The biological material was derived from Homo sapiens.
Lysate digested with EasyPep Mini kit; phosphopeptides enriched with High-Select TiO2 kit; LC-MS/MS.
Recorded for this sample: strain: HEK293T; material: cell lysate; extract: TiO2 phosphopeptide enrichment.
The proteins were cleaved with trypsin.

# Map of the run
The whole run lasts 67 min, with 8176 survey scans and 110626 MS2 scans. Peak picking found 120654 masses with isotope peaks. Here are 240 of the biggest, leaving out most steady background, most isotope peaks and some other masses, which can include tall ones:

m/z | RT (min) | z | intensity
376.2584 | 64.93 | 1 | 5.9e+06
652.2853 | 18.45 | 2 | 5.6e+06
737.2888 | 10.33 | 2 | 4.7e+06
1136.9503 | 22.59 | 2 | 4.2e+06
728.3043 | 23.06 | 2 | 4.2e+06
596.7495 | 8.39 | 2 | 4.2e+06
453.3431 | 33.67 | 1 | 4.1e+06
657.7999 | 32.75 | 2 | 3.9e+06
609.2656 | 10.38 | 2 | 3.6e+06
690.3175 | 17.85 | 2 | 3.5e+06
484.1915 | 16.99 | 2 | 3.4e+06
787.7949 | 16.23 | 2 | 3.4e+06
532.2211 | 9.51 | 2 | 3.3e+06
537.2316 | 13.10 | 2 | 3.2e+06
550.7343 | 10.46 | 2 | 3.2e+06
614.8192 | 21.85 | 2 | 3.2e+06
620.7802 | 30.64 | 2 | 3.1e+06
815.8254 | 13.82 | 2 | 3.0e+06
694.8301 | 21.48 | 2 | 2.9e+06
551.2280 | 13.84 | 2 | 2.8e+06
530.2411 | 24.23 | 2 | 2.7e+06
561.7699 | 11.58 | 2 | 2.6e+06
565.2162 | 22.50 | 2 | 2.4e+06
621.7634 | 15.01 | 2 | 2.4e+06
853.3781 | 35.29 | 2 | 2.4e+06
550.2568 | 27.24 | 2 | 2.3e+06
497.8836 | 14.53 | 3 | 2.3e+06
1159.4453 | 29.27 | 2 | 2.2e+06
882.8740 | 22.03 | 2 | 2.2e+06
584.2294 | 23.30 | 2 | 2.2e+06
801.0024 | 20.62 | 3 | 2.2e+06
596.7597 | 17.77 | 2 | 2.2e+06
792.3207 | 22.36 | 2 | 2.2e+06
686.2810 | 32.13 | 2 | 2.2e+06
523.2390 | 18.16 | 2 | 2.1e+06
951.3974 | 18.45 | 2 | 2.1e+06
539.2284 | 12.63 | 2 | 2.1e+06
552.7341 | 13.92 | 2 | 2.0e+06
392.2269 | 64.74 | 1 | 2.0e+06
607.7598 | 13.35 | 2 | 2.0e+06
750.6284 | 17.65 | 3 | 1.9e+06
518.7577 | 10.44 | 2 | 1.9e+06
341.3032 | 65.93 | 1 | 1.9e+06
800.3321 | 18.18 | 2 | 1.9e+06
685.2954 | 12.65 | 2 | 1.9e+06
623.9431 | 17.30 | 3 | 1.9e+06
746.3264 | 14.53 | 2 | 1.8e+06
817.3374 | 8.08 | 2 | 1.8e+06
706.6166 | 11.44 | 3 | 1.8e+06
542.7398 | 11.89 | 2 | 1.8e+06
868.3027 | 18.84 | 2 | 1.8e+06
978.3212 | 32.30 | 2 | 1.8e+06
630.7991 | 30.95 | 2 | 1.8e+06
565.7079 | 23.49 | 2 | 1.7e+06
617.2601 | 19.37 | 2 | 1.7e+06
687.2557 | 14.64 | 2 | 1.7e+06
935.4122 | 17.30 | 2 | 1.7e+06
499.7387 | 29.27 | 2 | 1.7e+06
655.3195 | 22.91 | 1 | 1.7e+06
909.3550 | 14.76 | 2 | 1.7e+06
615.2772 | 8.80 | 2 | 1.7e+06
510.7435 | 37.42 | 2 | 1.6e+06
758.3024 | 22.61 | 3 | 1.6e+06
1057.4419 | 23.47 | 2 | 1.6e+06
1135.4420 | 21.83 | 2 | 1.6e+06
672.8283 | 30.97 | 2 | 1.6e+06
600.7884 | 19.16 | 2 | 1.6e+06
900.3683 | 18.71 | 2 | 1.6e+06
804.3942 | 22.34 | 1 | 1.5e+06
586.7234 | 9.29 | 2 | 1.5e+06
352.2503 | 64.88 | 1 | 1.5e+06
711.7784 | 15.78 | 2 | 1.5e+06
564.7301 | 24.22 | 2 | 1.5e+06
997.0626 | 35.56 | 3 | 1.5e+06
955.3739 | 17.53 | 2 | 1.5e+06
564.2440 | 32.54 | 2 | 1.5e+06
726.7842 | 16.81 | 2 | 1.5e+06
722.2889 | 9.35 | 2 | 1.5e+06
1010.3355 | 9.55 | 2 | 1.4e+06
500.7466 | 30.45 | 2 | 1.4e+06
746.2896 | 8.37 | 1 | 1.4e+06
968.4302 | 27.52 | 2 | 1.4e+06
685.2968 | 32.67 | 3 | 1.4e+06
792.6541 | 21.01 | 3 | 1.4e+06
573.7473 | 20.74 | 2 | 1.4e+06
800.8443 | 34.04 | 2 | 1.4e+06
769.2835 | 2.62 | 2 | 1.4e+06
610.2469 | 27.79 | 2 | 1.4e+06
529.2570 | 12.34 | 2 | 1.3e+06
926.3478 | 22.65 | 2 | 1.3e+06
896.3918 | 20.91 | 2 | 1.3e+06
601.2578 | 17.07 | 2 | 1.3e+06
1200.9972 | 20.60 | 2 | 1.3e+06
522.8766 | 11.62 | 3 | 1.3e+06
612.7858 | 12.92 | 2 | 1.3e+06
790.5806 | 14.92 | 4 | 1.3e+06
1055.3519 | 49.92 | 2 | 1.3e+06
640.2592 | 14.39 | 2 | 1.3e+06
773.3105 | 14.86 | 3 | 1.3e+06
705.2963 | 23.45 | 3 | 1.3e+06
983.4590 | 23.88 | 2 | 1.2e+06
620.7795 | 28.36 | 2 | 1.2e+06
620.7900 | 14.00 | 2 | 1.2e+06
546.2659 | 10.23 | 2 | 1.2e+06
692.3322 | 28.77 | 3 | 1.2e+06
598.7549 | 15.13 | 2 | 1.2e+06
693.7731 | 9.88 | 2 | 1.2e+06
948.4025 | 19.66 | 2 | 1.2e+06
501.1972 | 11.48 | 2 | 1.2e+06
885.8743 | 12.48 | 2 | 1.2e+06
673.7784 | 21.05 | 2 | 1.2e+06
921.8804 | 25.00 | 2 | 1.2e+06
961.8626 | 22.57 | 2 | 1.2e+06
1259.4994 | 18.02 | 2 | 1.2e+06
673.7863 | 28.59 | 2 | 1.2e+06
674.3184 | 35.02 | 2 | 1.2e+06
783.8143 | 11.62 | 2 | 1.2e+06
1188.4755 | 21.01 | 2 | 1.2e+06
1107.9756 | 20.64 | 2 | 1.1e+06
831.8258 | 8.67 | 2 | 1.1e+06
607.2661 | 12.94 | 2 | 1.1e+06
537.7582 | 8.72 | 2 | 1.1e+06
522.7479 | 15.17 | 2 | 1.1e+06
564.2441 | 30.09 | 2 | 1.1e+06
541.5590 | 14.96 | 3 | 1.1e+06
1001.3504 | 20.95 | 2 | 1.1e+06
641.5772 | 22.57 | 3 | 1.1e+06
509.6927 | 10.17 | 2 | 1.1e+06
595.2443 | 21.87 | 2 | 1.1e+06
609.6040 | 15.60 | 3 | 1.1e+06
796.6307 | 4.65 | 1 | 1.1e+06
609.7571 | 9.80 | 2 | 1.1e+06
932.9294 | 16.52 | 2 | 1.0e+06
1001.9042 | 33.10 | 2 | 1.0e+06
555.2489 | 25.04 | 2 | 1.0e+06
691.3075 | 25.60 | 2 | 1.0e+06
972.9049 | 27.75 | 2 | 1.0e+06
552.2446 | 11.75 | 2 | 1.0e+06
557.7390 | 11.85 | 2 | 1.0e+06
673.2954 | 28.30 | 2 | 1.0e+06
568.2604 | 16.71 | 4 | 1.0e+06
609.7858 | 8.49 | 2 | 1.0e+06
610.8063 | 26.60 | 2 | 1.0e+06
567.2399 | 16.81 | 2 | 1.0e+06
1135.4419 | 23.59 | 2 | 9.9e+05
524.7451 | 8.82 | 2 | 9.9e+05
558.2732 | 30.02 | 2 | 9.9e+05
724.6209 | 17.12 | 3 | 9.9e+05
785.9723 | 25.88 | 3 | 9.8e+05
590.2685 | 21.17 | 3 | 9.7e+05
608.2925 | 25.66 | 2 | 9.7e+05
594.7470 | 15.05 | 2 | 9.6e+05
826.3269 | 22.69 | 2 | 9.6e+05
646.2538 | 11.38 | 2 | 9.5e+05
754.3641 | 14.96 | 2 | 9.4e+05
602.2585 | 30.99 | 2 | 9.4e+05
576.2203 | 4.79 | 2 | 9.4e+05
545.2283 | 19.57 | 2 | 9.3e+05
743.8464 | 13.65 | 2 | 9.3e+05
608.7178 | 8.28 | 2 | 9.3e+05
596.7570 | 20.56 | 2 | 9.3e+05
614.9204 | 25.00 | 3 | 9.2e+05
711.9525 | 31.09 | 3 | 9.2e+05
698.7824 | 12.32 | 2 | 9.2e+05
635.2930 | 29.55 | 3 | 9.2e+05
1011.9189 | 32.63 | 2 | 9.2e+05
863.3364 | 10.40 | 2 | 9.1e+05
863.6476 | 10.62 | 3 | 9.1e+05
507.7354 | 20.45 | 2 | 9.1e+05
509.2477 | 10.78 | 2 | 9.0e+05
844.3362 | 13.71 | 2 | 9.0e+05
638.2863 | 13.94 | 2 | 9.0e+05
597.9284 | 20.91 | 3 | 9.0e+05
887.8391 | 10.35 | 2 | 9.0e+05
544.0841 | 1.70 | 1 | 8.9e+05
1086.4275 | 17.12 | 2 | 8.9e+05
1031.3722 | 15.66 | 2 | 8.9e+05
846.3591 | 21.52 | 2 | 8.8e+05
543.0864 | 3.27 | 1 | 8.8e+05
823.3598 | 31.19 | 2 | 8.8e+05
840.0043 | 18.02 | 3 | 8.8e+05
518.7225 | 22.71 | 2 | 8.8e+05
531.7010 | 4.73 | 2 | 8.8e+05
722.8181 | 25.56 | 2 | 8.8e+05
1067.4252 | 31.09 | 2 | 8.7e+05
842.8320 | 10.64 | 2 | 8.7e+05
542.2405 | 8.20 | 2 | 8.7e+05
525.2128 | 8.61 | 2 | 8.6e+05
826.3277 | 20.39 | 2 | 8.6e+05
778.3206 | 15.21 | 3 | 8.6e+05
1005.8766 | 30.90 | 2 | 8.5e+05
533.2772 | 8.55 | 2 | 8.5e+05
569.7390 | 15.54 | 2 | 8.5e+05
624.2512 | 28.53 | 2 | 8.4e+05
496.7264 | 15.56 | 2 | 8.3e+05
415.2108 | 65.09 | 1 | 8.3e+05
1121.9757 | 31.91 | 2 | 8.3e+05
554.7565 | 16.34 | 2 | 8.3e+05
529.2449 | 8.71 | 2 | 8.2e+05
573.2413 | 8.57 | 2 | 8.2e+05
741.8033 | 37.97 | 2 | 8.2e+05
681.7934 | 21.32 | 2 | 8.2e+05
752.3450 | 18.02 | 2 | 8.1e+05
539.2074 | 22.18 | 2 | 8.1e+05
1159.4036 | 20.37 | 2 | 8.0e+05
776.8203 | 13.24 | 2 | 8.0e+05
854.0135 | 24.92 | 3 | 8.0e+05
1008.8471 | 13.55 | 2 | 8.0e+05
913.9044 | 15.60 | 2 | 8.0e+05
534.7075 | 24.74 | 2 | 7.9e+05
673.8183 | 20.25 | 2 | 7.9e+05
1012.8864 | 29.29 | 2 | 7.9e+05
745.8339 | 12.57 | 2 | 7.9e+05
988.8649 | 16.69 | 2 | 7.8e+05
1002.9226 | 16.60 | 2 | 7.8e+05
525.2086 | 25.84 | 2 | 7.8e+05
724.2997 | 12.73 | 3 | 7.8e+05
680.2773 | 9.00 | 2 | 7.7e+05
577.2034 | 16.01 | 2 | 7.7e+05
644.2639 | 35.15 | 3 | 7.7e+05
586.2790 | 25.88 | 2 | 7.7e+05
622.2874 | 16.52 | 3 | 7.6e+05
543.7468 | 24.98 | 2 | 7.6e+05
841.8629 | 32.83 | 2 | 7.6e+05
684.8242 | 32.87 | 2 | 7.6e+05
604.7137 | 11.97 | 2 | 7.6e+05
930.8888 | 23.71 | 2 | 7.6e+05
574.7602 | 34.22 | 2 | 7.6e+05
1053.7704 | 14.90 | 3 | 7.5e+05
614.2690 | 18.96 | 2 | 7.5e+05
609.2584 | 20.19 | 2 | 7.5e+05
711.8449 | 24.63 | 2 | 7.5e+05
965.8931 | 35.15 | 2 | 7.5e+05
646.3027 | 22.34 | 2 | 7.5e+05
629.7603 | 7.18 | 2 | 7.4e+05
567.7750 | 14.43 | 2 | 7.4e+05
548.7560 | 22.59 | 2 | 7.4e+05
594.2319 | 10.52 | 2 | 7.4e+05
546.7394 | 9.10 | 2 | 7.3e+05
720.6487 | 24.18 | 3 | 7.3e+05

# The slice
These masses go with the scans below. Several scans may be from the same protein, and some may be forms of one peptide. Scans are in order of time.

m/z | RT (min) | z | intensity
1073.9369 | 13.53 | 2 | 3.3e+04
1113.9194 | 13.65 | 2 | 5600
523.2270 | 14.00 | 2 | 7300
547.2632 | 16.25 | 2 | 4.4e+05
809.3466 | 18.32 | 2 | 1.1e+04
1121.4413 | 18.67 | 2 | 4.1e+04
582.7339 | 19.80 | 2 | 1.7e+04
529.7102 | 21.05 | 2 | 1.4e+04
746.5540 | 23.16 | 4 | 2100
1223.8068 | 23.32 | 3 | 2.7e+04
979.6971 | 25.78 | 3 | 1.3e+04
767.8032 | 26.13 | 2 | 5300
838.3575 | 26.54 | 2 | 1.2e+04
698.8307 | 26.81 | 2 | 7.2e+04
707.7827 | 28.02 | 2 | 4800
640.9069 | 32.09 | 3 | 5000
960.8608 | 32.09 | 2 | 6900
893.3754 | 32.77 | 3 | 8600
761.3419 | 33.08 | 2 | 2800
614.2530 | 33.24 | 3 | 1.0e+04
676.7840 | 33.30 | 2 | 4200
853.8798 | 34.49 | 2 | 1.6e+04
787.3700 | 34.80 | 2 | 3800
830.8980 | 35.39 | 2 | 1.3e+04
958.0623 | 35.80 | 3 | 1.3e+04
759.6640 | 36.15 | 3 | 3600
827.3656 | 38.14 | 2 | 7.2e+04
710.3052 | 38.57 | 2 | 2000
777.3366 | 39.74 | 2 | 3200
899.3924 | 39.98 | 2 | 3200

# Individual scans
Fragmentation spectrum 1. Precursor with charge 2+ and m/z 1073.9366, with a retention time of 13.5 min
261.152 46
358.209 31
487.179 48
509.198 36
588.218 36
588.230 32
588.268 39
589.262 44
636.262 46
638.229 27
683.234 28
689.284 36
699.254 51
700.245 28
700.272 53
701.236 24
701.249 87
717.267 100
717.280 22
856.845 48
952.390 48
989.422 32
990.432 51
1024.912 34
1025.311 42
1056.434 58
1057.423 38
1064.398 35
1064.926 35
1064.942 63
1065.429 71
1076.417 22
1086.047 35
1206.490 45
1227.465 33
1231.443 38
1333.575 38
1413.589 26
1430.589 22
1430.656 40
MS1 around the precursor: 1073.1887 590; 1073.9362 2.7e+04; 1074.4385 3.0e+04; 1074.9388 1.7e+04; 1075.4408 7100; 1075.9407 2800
Peptide candidates: {"NEENTEPGAESSENADDPNK": 0.90}
Marked peaks: y2+ = 261.152, y3+ = 358.209, b4+ = 487.179, b5+ = 588.230, y5+ = 588.268, b6-H2O+ = 699.254, b6-NH3+ = 700.245, b6+ = 717.267, y18++ = 952.390, y9+ = 989.422, precursor-H2O++ = 1064.926, precursor-NH3++ = 1065.429, b12-H2O+ = 1227.465, y13+ = 1333.575, y14-NH3+ = 1413.589, y14+ = 1430.589

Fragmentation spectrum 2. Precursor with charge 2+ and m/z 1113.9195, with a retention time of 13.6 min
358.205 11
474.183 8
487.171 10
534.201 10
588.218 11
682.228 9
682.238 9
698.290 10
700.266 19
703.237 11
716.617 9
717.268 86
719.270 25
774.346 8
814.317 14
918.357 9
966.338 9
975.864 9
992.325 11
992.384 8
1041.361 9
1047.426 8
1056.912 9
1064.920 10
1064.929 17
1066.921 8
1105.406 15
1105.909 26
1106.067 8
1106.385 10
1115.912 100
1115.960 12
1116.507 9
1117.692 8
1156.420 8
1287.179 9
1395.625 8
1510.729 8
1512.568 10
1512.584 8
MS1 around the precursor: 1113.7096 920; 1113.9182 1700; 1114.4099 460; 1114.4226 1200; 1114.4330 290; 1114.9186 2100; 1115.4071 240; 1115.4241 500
Peptide candidates: {"NEENTEPGAESS(ph)ENADDPNK": 0.50, "NEENTEPGAES(ph)SENADDPNK": 0.40}
These differ only in where the modification sits.
Marked peaks for the first candidate: y3+ = 358.205, int(EENT) = 474.183, b4+ = 487.171, b5+ = 588.218, b6+ = 717.268, b7+ = 814.317, y18++ = 992.384, y19++ = 1056.912, precursor-H3PO4++ = 1064.929, precursor-NH3++ = 1105.406, precursor-NH3++ iso1 = 1105.909, y10+ = 1156.420

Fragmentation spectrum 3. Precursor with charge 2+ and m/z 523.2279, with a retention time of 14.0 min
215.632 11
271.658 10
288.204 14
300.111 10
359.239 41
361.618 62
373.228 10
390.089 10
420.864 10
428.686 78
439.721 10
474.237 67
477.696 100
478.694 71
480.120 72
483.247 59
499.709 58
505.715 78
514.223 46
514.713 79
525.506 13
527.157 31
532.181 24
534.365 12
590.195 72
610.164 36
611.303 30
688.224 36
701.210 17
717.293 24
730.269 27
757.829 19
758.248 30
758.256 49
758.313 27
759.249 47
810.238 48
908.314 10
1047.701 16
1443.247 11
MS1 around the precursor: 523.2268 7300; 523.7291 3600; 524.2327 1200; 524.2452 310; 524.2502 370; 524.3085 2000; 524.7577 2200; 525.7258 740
Peptide candidates: {"GDRY(ph)DALR": 0.90}
Marked peaks: y2+ = 288.204, y3+ = 359.239, y6-NH3++ = 428.686, precursor-H3PO4++ = 474.237, precursor-H2O++ = 514.223, precursor-NH3++ = 514.713, y5+ = 717.293, b6+ = 758.248

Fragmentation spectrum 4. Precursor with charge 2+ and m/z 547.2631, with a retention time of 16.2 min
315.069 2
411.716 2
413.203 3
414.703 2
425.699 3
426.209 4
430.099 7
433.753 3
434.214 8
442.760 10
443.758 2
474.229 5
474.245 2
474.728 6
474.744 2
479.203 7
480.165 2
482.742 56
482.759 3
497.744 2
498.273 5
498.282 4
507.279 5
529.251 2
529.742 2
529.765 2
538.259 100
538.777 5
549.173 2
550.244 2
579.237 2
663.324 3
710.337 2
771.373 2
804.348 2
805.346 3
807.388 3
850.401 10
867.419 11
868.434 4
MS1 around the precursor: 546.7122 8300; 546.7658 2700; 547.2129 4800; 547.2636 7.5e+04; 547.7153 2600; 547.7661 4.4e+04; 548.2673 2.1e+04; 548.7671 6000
Peptide candidates: {"EPPY(ph)RVPR": 0.90}
Marked peaks: y6-NH3++ = 425.699, y6++ = 434.214, y7-NH3++ = 474.229, y7++ = 482.742, precursor-H3PO4++ = 498.273, precursor-H2O++ = 538.259, b4-H2O+ = 549.173, b6-H2O+ = 804.348, y6-NH3+ = 850.401, y6+ = 867.419

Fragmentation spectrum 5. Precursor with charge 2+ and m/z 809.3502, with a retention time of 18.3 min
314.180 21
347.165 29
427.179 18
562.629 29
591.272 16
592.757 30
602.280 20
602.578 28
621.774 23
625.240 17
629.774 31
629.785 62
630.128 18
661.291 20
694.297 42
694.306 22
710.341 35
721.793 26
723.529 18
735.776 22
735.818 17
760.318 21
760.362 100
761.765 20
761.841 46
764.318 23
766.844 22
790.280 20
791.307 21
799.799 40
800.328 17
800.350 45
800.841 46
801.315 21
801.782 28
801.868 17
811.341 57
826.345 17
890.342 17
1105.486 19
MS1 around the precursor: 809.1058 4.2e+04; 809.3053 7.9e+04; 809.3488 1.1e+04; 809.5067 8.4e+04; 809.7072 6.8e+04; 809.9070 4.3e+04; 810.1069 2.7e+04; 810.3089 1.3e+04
Peptide candidates: {"TEEGPTLSY(ph)GRDGR": 0.65, "TEEGPTLS(ph)YGRDGR": 0.20}
These differ only in where the modification sits.
Marked peaks for the first candidate: y3+ = 347.165, y10-NH3++ = 592.757, y11++ = 629.785, y12++ = 694.306, b7-H2O+ = 710.341, precursor-H3PO4++ = 760.362, precursor-H2O++ = 800.350, precursor-NH3++ = 800.841, y7+ = 890.342

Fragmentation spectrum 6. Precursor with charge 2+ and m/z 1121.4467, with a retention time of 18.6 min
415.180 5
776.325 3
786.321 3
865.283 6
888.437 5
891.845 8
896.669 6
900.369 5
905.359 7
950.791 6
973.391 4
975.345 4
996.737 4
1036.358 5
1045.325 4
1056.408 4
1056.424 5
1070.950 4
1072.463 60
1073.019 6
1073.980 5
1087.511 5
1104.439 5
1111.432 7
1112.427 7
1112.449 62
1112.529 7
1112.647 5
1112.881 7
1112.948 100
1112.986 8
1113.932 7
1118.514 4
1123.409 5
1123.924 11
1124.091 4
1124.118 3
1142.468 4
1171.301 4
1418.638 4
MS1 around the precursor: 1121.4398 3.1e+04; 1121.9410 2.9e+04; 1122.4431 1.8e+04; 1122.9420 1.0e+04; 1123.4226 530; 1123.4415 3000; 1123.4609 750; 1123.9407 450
Peptide candidates: {"QAHDLS(ph)PAAESS(ph)STFSFSGR": 0.15, "QAHDLS(ph)PAAES(ph)SSTFSFSGR": 0.10, "QAHDLS(ph)PAAESSSTFSFS(ph)GR": 0.10, "QAHDLS(ph)PAAESSSTFS(ph)FSGR": 0.10}
These differ only in where the modification sits.
Marked peaks for the first candidate: y8+ = 888.437, b8+ = 900.369, precursor-H3PO4++ = 1072.463, precursor-H2O++ = 1112.449, precursor-NH3++ = 1112.948, y10+ = 1142.468

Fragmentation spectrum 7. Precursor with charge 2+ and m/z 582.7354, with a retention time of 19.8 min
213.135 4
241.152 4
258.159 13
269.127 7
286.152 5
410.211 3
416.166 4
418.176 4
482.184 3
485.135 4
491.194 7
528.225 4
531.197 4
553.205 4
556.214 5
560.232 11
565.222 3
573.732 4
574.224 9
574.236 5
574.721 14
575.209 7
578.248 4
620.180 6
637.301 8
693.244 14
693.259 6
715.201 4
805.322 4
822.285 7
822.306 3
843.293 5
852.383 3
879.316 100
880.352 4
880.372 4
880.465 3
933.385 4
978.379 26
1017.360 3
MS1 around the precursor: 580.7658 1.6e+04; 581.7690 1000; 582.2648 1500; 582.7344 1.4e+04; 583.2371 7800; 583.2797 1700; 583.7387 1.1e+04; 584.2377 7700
Peptide candidates: {"WVGEDSTY(ph)K": 0.99}
Marked peaks: a2+ = 258.159, b2+ = 286.152, y3+ = 491.194, precursor-H2O++ = 573.732, precursor-NH3++ = 574.224, precursor-H2O++ iso1 = 574.236, y5+ = 693.244, y6+ = 822.285, y7+ = 879.316, y8+ = 978.379

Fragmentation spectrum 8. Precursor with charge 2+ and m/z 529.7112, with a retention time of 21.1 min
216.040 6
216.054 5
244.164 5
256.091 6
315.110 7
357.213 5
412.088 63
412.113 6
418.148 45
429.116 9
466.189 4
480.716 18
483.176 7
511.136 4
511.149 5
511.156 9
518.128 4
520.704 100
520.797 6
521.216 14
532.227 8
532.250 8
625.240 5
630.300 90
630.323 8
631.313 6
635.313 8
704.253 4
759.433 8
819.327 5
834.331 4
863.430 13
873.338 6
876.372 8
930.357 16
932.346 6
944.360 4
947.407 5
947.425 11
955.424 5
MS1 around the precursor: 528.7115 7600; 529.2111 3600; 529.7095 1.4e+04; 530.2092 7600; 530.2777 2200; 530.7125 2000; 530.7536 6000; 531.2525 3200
Peptide candidates: {"QGY(ph)VIY(ph)R": 0.95}
Marked peaks: imm Y(ph) = 216.040, b3-NH3+ = 412.088, y2+ = 418.148, b3+ = 429.116, precursor-H3PO4++ = 480.716, b4-NH3+ = 511.156, precursor-H2O++ = 520.704, y4+ = 630.300, y5+ = 873.338, y6+ = 930.357

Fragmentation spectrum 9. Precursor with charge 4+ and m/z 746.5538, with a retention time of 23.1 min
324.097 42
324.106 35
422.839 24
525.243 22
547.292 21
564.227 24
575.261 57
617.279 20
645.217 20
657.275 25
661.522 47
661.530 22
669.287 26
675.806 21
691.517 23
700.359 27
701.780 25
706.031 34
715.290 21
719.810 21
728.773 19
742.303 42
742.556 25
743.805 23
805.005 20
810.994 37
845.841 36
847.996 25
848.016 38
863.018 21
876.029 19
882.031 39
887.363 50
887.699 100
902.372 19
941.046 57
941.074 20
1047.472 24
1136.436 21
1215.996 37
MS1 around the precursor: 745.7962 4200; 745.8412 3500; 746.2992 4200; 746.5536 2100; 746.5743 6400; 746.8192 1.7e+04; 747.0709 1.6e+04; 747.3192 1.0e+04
Peptide candidates: {"YC(cam)TETSGVHGDSPY(ph)GSGTMDTHSLESK": 0.35, "YC(cam)TETSGVHGDS(ph)PYGSGTMDTHSLESK": 0.10, "YC(cam)TETSGVHGDSPYGS(ph)GTMDTHSLESK": 0.05}
These differ only in where the modification sits.
Marked peaks for the first candidate: b2+ = 324.097, y6+ = 700.359, precursor-NH3++++ = 742.303, precursor-NH3++++ iso1 = 742.556, y25+++ = 887.363, y25+++ iso1 = 887.699, y9+ = 1047.472

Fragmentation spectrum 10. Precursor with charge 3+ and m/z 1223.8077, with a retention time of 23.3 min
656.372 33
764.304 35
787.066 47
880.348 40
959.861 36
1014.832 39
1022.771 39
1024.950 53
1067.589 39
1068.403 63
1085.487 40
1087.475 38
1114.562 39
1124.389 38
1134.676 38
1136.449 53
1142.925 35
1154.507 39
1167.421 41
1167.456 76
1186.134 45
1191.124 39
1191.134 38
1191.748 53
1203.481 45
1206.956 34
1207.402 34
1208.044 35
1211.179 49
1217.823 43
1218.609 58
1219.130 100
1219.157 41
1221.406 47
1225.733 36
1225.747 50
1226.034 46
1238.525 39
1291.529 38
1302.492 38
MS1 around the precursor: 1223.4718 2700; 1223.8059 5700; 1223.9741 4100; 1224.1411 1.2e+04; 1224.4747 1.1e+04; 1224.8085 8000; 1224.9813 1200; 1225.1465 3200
Peptide candidates: {"AEQLQDAEEEKDDS(ph)NEEENKDS(ph)LVDDEEEK": 0.60}
Marked peaks: y6+ = 764.304, precursor-H3PO4+++ = 1191.134, precursor-H2O+++ = 1217.823

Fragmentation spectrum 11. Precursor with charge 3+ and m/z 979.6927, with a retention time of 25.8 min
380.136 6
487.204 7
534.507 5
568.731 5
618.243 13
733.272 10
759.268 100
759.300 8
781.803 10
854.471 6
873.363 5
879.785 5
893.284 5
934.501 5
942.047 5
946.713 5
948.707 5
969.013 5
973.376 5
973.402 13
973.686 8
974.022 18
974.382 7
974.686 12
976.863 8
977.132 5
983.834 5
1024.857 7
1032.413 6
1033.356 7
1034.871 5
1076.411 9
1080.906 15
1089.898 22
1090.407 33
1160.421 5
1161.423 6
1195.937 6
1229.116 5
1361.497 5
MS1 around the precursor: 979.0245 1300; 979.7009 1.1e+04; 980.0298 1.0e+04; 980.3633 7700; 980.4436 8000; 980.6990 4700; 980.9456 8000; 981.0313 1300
Peptide candidates: {"DTSENADGQSDENKDDY(ph)TIPDEY(ph)R": 0.85, "DTSENADGQS(ph)DENKDDYTIPDEY(ph)R": 0.05}
These differ only in where the modification sits.
Marked peaks for the first candidate: y5++ = 380.136, y7++ = 487.204, b6+ = 618.243, b7+ = 733.272, y5+ = 759.268, y7+ = 973.402, precursor-H2O+++ = 973.686, precursor-NH3+++ = 974.022, b18-NH3++ = 1024.857, b18++ = 1033.356, b19-H2O++ = 1080.906, b19++ = 1089.898, b19++ iso1 = 1090.407, y18++ = 1160.421, b21++ = 1195.937

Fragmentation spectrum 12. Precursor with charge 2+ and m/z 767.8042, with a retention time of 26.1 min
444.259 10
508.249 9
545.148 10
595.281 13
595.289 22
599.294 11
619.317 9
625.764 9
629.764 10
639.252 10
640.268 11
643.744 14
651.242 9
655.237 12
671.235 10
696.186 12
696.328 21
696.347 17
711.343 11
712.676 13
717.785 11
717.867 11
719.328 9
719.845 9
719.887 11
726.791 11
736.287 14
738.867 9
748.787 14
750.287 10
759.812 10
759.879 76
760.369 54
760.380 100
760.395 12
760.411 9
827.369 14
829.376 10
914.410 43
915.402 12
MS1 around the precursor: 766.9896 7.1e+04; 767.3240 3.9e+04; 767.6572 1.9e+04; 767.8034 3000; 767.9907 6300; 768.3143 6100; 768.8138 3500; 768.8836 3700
Peptide candidates: {"FTEY(ph)SMTSSVM(ox)R": 0.70, "FT(ph)EYSMTSSVM(ox)R": 0.25}
These differ only in where the modification sits.
Marked peaks for the first candidate: y4+ = 508.249, y5+ = 595.289, y10++ = 643.744, y6+ = 696.328, y7+ = 827.369, y8+ = 914.410

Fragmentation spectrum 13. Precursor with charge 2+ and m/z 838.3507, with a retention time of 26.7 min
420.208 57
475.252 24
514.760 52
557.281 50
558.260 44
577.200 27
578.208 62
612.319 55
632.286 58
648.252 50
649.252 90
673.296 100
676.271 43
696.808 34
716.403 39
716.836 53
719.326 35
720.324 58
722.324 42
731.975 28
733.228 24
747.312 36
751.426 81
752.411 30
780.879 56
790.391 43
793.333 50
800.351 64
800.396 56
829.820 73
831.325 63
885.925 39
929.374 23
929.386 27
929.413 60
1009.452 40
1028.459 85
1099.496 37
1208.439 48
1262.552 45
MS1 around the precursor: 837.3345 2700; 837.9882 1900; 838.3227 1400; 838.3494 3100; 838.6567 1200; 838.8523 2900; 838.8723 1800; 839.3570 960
Peptide candidates: {"Y(ph)GIYAVENEHMNR": 0.98}
Marked peaks: y3+ = 420.208, b4+ = 577.200, b5+ = 648.252, y12++ = 716.836, b6+ = 747.312, y6+ = 800.351, y7+ = 929.386, y8+ = 1028.459, y9+ = 1099.496, y10+ = 1262.552

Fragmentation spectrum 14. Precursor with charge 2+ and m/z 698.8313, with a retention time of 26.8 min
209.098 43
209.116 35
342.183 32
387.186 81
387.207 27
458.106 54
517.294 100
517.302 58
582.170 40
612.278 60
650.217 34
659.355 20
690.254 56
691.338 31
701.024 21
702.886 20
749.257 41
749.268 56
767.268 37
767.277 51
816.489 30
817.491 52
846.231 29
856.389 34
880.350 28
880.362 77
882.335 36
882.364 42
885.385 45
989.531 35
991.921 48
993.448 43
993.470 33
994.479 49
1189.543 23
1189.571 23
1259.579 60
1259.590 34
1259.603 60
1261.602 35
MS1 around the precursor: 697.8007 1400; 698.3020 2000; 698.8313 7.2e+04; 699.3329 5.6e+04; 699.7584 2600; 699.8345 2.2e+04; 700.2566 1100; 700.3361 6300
Peptide candidates: {"HAEY(ph)SVILQEK": 0.99}
Marked peaks: y3-NH3+ = 387.186, y4+ = 517.302, b6-H2O+ = 749.268, b6+ = 767.277, y7+ = 816.489, b7+ = 880.362, b8+ = 993.448, y10+ = 1259.590

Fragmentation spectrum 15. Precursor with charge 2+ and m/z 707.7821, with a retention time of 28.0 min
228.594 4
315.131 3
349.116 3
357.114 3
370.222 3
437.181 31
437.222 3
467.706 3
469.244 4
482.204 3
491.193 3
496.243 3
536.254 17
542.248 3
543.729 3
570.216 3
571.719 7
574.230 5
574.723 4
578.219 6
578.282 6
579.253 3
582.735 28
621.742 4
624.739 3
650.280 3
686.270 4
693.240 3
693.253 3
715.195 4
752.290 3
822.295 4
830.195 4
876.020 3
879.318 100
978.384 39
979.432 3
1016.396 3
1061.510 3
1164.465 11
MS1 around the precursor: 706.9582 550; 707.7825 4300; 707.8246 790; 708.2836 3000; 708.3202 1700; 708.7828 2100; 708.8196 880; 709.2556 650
Against scan 7, this peptide measures about 250.09 Da heavier. Shared peaks include scan 7's y3+, y5+, y6+, y7+ and y8+. Shifted by that mass: scan 7's b2+ to 536.254 (b4+ here).
Peptide candidates: {"SYWVGEDSTY(ph)K": 0.99}
Marked peaks: b3+ = 437.181, y3+ = 491.193, b4+ = 536.254, y9-NH3++ = 574.230, y4+ = 578.219, y9++ = 582.735, y5+ = 693.253, y6+ = 822.295, y7+ = 879.318, y8+ = 978.384, y9+ = 1164.465

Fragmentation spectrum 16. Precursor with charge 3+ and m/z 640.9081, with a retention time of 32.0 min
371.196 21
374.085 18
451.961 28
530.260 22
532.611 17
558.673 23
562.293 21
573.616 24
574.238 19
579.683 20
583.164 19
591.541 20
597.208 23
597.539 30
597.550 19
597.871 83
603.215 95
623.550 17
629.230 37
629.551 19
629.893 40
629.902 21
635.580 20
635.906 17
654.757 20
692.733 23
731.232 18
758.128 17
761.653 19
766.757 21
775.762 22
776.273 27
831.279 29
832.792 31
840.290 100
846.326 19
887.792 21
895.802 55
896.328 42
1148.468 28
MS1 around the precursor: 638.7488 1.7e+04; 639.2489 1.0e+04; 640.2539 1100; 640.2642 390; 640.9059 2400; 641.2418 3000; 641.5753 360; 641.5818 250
Peptide candidates: {"IQEY(ph)C(cam)Y(ph)DNIHFMK": 0.90}
Marked peaks: b3+ = 371.196, y8++ = 574.238, b4-NH3+ = 597.208, y12+++ = 603.215, y10-H2O++ = 766.757, y10++ = 775.762, y11-H2O++ = 831.279, y11++ = 840.290, b12++ = 887.792, y12-NH3++ = 895.802

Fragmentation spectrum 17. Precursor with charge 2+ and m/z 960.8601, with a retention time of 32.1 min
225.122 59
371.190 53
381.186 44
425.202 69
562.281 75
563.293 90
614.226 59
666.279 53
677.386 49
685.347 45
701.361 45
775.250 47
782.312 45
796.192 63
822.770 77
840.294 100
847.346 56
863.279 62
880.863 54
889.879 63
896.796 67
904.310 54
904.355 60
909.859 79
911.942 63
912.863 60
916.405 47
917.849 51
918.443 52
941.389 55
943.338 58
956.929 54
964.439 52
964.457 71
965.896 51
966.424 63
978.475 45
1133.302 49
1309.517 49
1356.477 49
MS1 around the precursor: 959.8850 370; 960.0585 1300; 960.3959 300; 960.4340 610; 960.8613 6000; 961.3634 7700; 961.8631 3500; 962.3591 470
Peptide candidates: {"IQEY(ph)C(cam)Y(ph)DNIHFMK": 0.90}
Marked peaks: b2-NH3+ = 225.122, b3+ = 371.190, y4+ = 562.281, b4+ = 614.226, y11++ = 840.294, y12++ = 904.310

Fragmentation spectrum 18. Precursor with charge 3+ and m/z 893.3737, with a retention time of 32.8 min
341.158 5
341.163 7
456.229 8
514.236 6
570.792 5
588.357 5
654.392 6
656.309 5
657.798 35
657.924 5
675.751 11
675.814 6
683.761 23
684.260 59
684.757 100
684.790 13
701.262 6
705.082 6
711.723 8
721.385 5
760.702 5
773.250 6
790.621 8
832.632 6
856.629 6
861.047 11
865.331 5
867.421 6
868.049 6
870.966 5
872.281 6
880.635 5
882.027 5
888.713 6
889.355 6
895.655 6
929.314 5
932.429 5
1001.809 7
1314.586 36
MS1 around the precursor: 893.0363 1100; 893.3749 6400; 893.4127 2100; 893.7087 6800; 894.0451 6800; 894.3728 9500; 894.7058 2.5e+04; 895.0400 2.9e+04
Peptide candidates: {"RDS(ph)FDDRGPSLNPVLDY(ph)DHGSR": 0.45, "RDSFDDRGPS(ph)LNPVLDY(ph)DHGSR": 0.10}
These differ only in where the modification sits.
Marked peaks for the first candidate: b3-H3PO4+ = 341.158, y4+ = 456.229, y7+ = 929.314

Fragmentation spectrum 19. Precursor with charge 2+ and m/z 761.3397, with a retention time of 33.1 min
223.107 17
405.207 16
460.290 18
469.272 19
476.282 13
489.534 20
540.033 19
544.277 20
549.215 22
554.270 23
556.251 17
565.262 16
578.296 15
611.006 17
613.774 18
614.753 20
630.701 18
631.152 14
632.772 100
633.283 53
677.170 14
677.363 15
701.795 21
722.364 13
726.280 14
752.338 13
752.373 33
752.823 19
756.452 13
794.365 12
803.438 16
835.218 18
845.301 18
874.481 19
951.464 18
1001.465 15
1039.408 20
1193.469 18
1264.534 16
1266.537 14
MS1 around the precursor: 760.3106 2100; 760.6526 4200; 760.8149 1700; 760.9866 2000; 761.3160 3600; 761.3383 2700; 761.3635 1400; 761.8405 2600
Peptide candidates: {"KEPQY(ph)LEMEFK": 0.99}
Marked peaks: y3-H2O+ = 405.207, y4+ = 554.270, b9++ = 614.753, y9++ = 632.772, b5+ = 726.280, precursor-H2O++ = 752.338, precursor-NH3++ = 752.823, y7+ = 1039.408, y9+ = 1264.534

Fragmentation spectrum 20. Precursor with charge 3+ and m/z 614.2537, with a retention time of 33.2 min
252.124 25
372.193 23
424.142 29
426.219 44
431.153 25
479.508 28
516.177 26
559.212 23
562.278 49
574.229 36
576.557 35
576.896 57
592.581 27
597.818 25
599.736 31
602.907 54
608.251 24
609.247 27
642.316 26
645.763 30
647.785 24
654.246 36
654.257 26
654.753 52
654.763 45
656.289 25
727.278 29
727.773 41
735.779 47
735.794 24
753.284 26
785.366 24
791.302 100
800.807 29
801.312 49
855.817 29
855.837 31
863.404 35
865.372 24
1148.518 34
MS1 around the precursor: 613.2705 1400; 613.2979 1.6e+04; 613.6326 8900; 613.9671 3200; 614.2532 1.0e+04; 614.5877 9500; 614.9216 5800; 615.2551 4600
Against scan 16, this peptide measures about 79.96 Da lighter. Recurring here: that scan's y8++. Moved by the same mass, divided by the ion's charge: that scan's y10++ to 735.779, y12+++ to 576.557.
Peptide candidates: {"IQEYC(cam)Y(ph)DNIHFMK": 0.90}
Marked peaks: y4+ = 562.278, y8++ = 574.229, y12+++ = 576.557, y12+++ iso1 = 576.896, precursor-H2O+++ = 608.251, y9++ = 654.246, y9++ iso1 = 654.753, y10-NH3++ = 727.278, y10-NH3++ iso1 = 727.773, y10++ = 735.779, y11-H2O++ = 791.302, y12-NH3++ = 855.817

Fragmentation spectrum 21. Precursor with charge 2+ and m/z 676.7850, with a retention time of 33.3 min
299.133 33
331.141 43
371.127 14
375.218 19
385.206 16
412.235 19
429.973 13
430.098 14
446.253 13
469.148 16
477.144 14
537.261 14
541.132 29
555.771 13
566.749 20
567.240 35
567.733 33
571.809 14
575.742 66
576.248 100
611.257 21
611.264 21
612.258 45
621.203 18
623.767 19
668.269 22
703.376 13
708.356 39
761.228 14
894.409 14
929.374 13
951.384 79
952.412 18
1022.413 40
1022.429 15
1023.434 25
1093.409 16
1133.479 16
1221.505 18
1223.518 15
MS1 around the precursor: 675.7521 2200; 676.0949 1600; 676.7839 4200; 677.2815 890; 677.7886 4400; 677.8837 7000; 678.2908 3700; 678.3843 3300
Peptide candidates: {"MAQAY(ph)DFALDK": 0.99}
Marked peaks: b3+ = 331.141, y3+ = 375.218, int(AY(ph)D) = 430.098, y4+ = 446.253, y9-H2O++ = 566.749, y9-NH3++ = 567.240, y9++ = 575.742, y10++ = 611.264, precursor-NH3++ = 668.269, y6+ = 708.356, y7+ = 951.384, y8+ = 1022.429, y10+ = 1221.505

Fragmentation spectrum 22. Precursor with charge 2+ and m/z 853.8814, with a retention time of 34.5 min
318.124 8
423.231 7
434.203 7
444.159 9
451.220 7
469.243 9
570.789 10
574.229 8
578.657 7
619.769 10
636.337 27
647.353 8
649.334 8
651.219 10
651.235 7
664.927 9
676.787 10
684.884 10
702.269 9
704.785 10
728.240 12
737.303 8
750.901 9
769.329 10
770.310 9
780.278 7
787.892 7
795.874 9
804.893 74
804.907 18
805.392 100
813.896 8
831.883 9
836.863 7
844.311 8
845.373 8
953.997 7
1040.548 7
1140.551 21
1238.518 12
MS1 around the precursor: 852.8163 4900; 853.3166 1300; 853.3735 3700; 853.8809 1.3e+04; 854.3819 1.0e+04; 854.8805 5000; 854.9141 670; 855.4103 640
Peptide candidates: {"GPSLNPVLDYDHGS(ph)R": 0.55}
Marked peaks: b5+ = 469.243, y10++ = 619.769, b7-H2O+ = 647.353, y5+ = 651.219, y11++ = 676.787, precursor-H3PO4++ = 804.893, precursor-H3PO4++ iso1 = 805.392, precursor-NH3++ = 845.373, y10-H3PO4+ = 1140.551, y10+ = 1238.518

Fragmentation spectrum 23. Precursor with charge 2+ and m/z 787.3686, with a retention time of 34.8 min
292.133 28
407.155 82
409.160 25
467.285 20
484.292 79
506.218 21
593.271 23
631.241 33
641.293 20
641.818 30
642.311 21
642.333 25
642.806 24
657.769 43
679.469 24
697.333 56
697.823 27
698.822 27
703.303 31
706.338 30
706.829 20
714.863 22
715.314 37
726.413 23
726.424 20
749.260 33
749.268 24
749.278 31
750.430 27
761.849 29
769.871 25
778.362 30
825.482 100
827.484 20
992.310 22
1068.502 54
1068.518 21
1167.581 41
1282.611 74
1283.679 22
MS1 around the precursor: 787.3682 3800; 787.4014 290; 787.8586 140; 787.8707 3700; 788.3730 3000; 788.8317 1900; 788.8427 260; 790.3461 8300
Peptide candidates: {"YQDVY(ph)VELSHIK": 0.99}
Marked peaks: b2+ = 292.133, b3+ = 407.155, y4+ = 484.292, b4+ = 506.218, y10++ = 641.818, b10++ = 657.769, y11-NH3++ = 697.333, y6+ = 726.413, b5+ = 749.260, precursor-H2O++ = 778.362, y7+ = 825.482, y8+ = 1068.518, y9+ = 1167.581, y10+ = 1282.611

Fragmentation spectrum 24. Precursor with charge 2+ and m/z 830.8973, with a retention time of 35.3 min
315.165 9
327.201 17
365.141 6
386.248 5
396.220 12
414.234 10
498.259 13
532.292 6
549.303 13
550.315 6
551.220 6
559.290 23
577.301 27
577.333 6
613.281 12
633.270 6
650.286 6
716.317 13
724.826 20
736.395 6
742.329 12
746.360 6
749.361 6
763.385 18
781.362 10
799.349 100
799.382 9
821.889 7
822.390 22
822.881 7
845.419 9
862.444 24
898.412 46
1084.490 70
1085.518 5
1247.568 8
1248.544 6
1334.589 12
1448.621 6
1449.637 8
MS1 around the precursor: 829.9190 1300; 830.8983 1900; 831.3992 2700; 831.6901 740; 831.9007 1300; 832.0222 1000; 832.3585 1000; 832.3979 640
Peptide candidates: {"VLNSYWVGEDSTYK": 0.99}
Marked peaks: int(LNS) = 315.165, b3+ = 327.201, b4-H2O+ = 396.220, b4+ = 414.234, y4+ = 498.259, a5+ = 549.303, b5-H2O+ = 559.290, b5+ = 577.301, y5+ = 613.281, y12-NH3++ = 716.317, y12++ = 724.826, y6+ = 742.329, b6-NH3+ = 746.360, b6+ = 763.385, y13++ = 781.362, y7+ = 799.349, precursor-H2O++ = 821.889, precursor-NH3++ = 822.390, b7-NH3+ = 845.419, b7+ = 862.444, y8+ = 898.412, y9+ = 1084.490, y10+ = 1247.568, y11+ = 1334.589, y12+ = 1448.621, y12+ iso1 = 1449.637

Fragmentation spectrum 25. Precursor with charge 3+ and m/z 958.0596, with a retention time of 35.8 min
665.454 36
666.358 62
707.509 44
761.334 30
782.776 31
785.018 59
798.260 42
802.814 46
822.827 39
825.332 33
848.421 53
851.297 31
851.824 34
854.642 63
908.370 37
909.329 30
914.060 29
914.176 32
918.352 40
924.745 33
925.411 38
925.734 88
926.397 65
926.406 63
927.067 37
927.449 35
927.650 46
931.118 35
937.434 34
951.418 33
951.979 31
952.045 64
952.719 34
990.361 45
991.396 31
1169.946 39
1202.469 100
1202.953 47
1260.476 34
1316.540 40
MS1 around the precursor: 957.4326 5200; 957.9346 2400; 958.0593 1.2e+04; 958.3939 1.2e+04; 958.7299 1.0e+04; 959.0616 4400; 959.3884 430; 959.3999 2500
Peptide candidates: {"GPSLNPVLDYDHGSRSQESGY(ph)Y(ph)DR": 0.30, "GPSLNPVLDYDHGSRSQES(ph)GY(ph)YDR": 0.10, "GPSLNPVLDYDHGSRSQES(ph)GYY(ph)DR": 0.10}
These differ only in where the modification sits.
Marked peaks for the first candidate: y12++ = 782.776, b16++ = 848.421, y13++ = 851.297, precursor-H3PO4+++ = 925.411, precursor-H2O+++ = 952.045, y15++ = 990.361, y19++ = 1202.469

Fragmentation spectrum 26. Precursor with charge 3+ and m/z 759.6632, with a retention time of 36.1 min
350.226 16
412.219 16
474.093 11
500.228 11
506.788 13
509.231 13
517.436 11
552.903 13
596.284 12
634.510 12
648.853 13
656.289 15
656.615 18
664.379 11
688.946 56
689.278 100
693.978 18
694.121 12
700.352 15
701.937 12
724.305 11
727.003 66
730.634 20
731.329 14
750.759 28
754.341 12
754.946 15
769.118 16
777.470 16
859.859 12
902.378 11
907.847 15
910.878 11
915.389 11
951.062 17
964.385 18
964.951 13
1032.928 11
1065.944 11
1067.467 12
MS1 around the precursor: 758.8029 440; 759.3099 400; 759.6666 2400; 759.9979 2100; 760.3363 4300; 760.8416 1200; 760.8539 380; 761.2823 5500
Peptide candidates: {"VIHLSNLPHS(ph)GY(ph)S(ph)DSAVLK": 0.30, "VIHLSNLPHS(ph)GY(ph)SDS(ph)AVLK": 0.25, "VIHLSNLPHSGY(ph)S(ph)DS(ph)AVLK": 0.15, "VIHLSNLPHS(ph)GYS(ph)DS(ph)AVLK": 0.10}
These differ only in where the modification sits.
Marked peaks for the first candidate: int(SNLP) = 412.219, b6+ = 664.379, y17+++ = 688.946, y17+++ iso1 = 689.278, precursor-H3PO4+++ = 727.003, y12++ = 750.759, b7+ = 777.470, y15++ = 907.847, b16-H3PO4++ = 910.878, y16-H3PO4++ = 915.389, y16++ = 964.385, y17++ = 1032.928, b18++ = 1065.944

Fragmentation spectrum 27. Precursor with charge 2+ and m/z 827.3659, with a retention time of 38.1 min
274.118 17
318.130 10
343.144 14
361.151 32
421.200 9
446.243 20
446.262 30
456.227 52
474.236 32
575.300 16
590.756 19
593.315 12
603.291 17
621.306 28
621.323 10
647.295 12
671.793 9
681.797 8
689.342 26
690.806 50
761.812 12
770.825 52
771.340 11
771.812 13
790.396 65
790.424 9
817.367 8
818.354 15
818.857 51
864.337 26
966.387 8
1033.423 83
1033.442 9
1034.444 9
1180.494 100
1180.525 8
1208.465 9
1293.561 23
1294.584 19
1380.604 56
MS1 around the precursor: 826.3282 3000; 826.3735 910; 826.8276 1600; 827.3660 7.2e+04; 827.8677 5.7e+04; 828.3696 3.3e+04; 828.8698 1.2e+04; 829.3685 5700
Peptide candidates: {"LC(cam)SLFY(ph)TNEEVAK": 0.99}
Marked peaks: b2+ = 274.118, b3-H2O+ = 343.144, b3+ = 361.151, a4+ = 446.243, y4+ = 446.262, b4-H2O+ = 456.227, b4+ = 474.236, y5+ = 575.300, y9++ = 590.756, b5-H2O+ = 603.291, b5+ = 621.306, y10++ = 647.295, y11-H2O++ = 681.797, y6+ = 689.342, y11++ = 690.806, y12-H2O++ = 761.812, y12++ = 770.825, y7+ = 790.396, precursor-H2O++ = 818.354, precursor-NH3++ = 818.857, b6+ = 864.337, y8+ = 1033.423, y9+ = 1180.494, b9+ = 1208.465, y10+ = 1293.561, y11+ = 1380.604

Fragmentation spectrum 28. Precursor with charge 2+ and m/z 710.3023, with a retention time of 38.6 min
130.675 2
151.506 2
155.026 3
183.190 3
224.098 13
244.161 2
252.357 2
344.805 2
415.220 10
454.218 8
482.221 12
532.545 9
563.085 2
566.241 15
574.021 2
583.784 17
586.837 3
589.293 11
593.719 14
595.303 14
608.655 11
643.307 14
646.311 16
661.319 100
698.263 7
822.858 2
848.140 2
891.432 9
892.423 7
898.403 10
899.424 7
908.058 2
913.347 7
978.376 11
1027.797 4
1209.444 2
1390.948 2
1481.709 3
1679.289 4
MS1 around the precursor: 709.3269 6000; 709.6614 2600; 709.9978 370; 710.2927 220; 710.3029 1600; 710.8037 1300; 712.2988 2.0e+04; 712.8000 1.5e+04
Peptide candidates: {"SSPGLS(ph)DTIFC(cam)R": 0.35, "SS(ph)PGLSDTIFC(cam)R": 0.35, "S(ph)SPGLSDTIFC(cam)R": 0.15}
These differ only in where the modification sits.
Marked peaks for the first candidate: y3+ = 482.221, y9-NH3++ = 566.241, y4+ = 595.303, precursor-H3PO4++ = 661.319, y7+ = 978.376

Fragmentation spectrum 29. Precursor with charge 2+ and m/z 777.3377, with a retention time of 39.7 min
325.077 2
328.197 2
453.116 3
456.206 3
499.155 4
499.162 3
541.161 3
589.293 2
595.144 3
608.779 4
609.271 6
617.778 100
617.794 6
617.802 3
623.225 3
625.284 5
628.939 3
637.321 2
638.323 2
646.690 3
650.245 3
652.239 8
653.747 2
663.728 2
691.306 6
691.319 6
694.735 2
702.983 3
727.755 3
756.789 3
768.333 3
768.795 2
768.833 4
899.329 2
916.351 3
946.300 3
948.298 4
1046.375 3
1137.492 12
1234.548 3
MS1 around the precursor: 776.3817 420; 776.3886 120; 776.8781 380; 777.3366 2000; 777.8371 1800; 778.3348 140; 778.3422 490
Peptide candidates: {"GDFPGTY(ph)VEYIGR": 0.85}
Marked peaks: y3-NH3+ = 328.197, int(PGTY(ph)) = 499.155, y10-H2O++ = 608.779, y10-NH3++ = 609.271, y10++ = 617.778, y5+ = 637.321, y11++ = 691.319, precursor-H2O++ = 768.333, precursor-NH3++ = 768.833, b8-H2O+ = 899.329, b9+ = 1046.375, y9+ = 1137.492, y10+ = 1234.548

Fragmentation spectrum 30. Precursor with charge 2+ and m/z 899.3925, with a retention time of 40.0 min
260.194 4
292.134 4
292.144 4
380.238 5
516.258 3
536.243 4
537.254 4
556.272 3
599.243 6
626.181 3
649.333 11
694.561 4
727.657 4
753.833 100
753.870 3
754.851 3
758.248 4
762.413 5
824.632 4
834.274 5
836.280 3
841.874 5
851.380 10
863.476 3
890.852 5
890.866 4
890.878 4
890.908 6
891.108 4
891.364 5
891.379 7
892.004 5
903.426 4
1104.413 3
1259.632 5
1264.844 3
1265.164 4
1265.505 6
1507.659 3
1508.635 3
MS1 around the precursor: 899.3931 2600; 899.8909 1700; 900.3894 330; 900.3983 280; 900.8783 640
Peptide candidates: {"YQPSY(ph)DTTILTEMR": 0.85}
Marked peaks: b2+ = 292.134, y4+ = 536.243, y5+ = 649.333, y12++ = 753.833, y6+ = 762.413, b6+ = 834.274, y7+ = 863.476, precursor-NH3++ = 890.878

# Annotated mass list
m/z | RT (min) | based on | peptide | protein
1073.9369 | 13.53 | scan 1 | NEENTEPGAESSENADDPNK | MATR3
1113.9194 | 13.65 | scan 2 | NEENTEPGAESS(ph)ENADDPNK (site uncertain) | MATR3
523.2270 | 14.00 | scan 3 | GDRY(ph)DALR | UBA6
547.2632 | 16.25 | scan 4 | EPPY(ph)RVPR | MATR3
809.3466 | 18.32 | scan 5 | TEEGPTLSY(ph)GRDGR (site uncertain) | MATR3
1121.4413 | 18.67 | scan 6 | QAHDLS(ph)PAAESS(ph)STFSFSGR (only a guess) | SVIL, if the peptide is right
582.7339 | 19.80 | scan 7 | WVGEDSTY(ph)K | RPL15
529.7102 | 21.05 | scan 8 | QGY(ph)VIY(ph)R | RPL15
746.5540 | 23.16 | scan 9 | YC(cam)TETSGVHGDSPY(ph)GSGTMDTHSLESK (only a guess) | SVIL, if the peptide is right
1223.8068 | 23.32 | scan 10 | AEQLQDAEEEKDDS(ph)NEEENKDS(ph)LVDDEEEK (uncertain) | TMX4, if the peptide is right
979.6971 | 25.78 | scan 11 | DTSENADGQSDENKDDY(ph)TIPDEY(ph)R (site uncertain) | MATR3
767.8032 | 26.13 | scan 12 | FTEY(ph)SMTSSVM(ox)R (site uncertain) | LTV1
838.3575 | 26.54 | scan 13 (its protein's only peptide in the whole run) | Y(ph)GIYAVENEHMNR | VTI1B (rests on one peptide)
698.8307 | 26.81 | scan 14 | HAEY(ph)SVILQEK | PHF10
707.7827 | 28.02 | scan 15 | SYWVGEDSTY(ph)K | RPL15
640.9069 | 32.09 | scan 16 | IQEY(ph)C(cam)Y(ph)DNIHFMK | BZW1
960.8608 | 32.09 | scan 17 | IQEY(ph)C(cam)Y(ph)DNIHFMK | BZW1
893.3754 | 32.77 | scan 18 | RDS(ph)FDDRGPSLNPVLDY(ph)DHGSR (only a guess) | MATR3, if the peptide is right
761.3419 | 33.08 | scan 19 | KEPQY(ph)LEMEFK | INTS1
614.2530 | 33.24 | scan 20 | IQEYC(cam)Y(ph)DNIHFMK | BZW1
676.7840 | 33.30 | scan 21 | MAQAY(ph)DFALDK | CSTF3
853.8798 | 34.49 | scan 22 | GPSLNPVLDYDHGS(ph)R (uncertain) | MATR3, if the peptide is right
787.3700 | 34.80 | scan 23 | YQDVY(ph)VELSHIK | TRIOBP
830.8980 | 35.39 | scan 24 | VLNSYWVGEDSTYK | RPL15
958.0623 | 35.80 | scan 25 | GPSLNPVLDYDHGSRSQESGY(ph)Y(ph)DR (only a guess) | MATR3, if the peptide is right
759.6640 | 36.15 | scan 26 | VIHLSNLPHS(ph)GY(ph)S(ph)DSAVLK (site uncertain) | MATR3
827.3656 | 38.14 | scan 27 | LC(cam)SLFY(ph)TNEEVAK | MATR3
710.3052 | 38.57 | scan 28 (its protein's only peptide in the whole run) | SSPGLS(ph)DTIFC(cam)R (site uncertain) | MINDY3 (rests on one peptide)
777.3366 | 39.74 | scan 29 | GDFPGTY(ph)VEYIGR | PIK3R1
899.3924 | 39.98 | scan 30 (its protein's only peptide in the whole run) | YQPSY(ph)DTTILTEMR | UBP1 (rests on one peptide)

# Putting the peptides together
- Scans 1, 2, 4, 5, 11, 26 and 27: 6 peptides of Matrin-3 (MATR3, P43243). These scans cover residues 150-163, 168-175, 497-515, 737-780 and 805-817 of its 847 residues. Scans 18, 22 and 25 may belong here too.
- Scans 7, 8, 15 and 24: 4 peptides of Large ribosomal subunit protein eL15 (RPL15, P61313). These scans cover residues 57-63 and 115-128 of its 204 residues.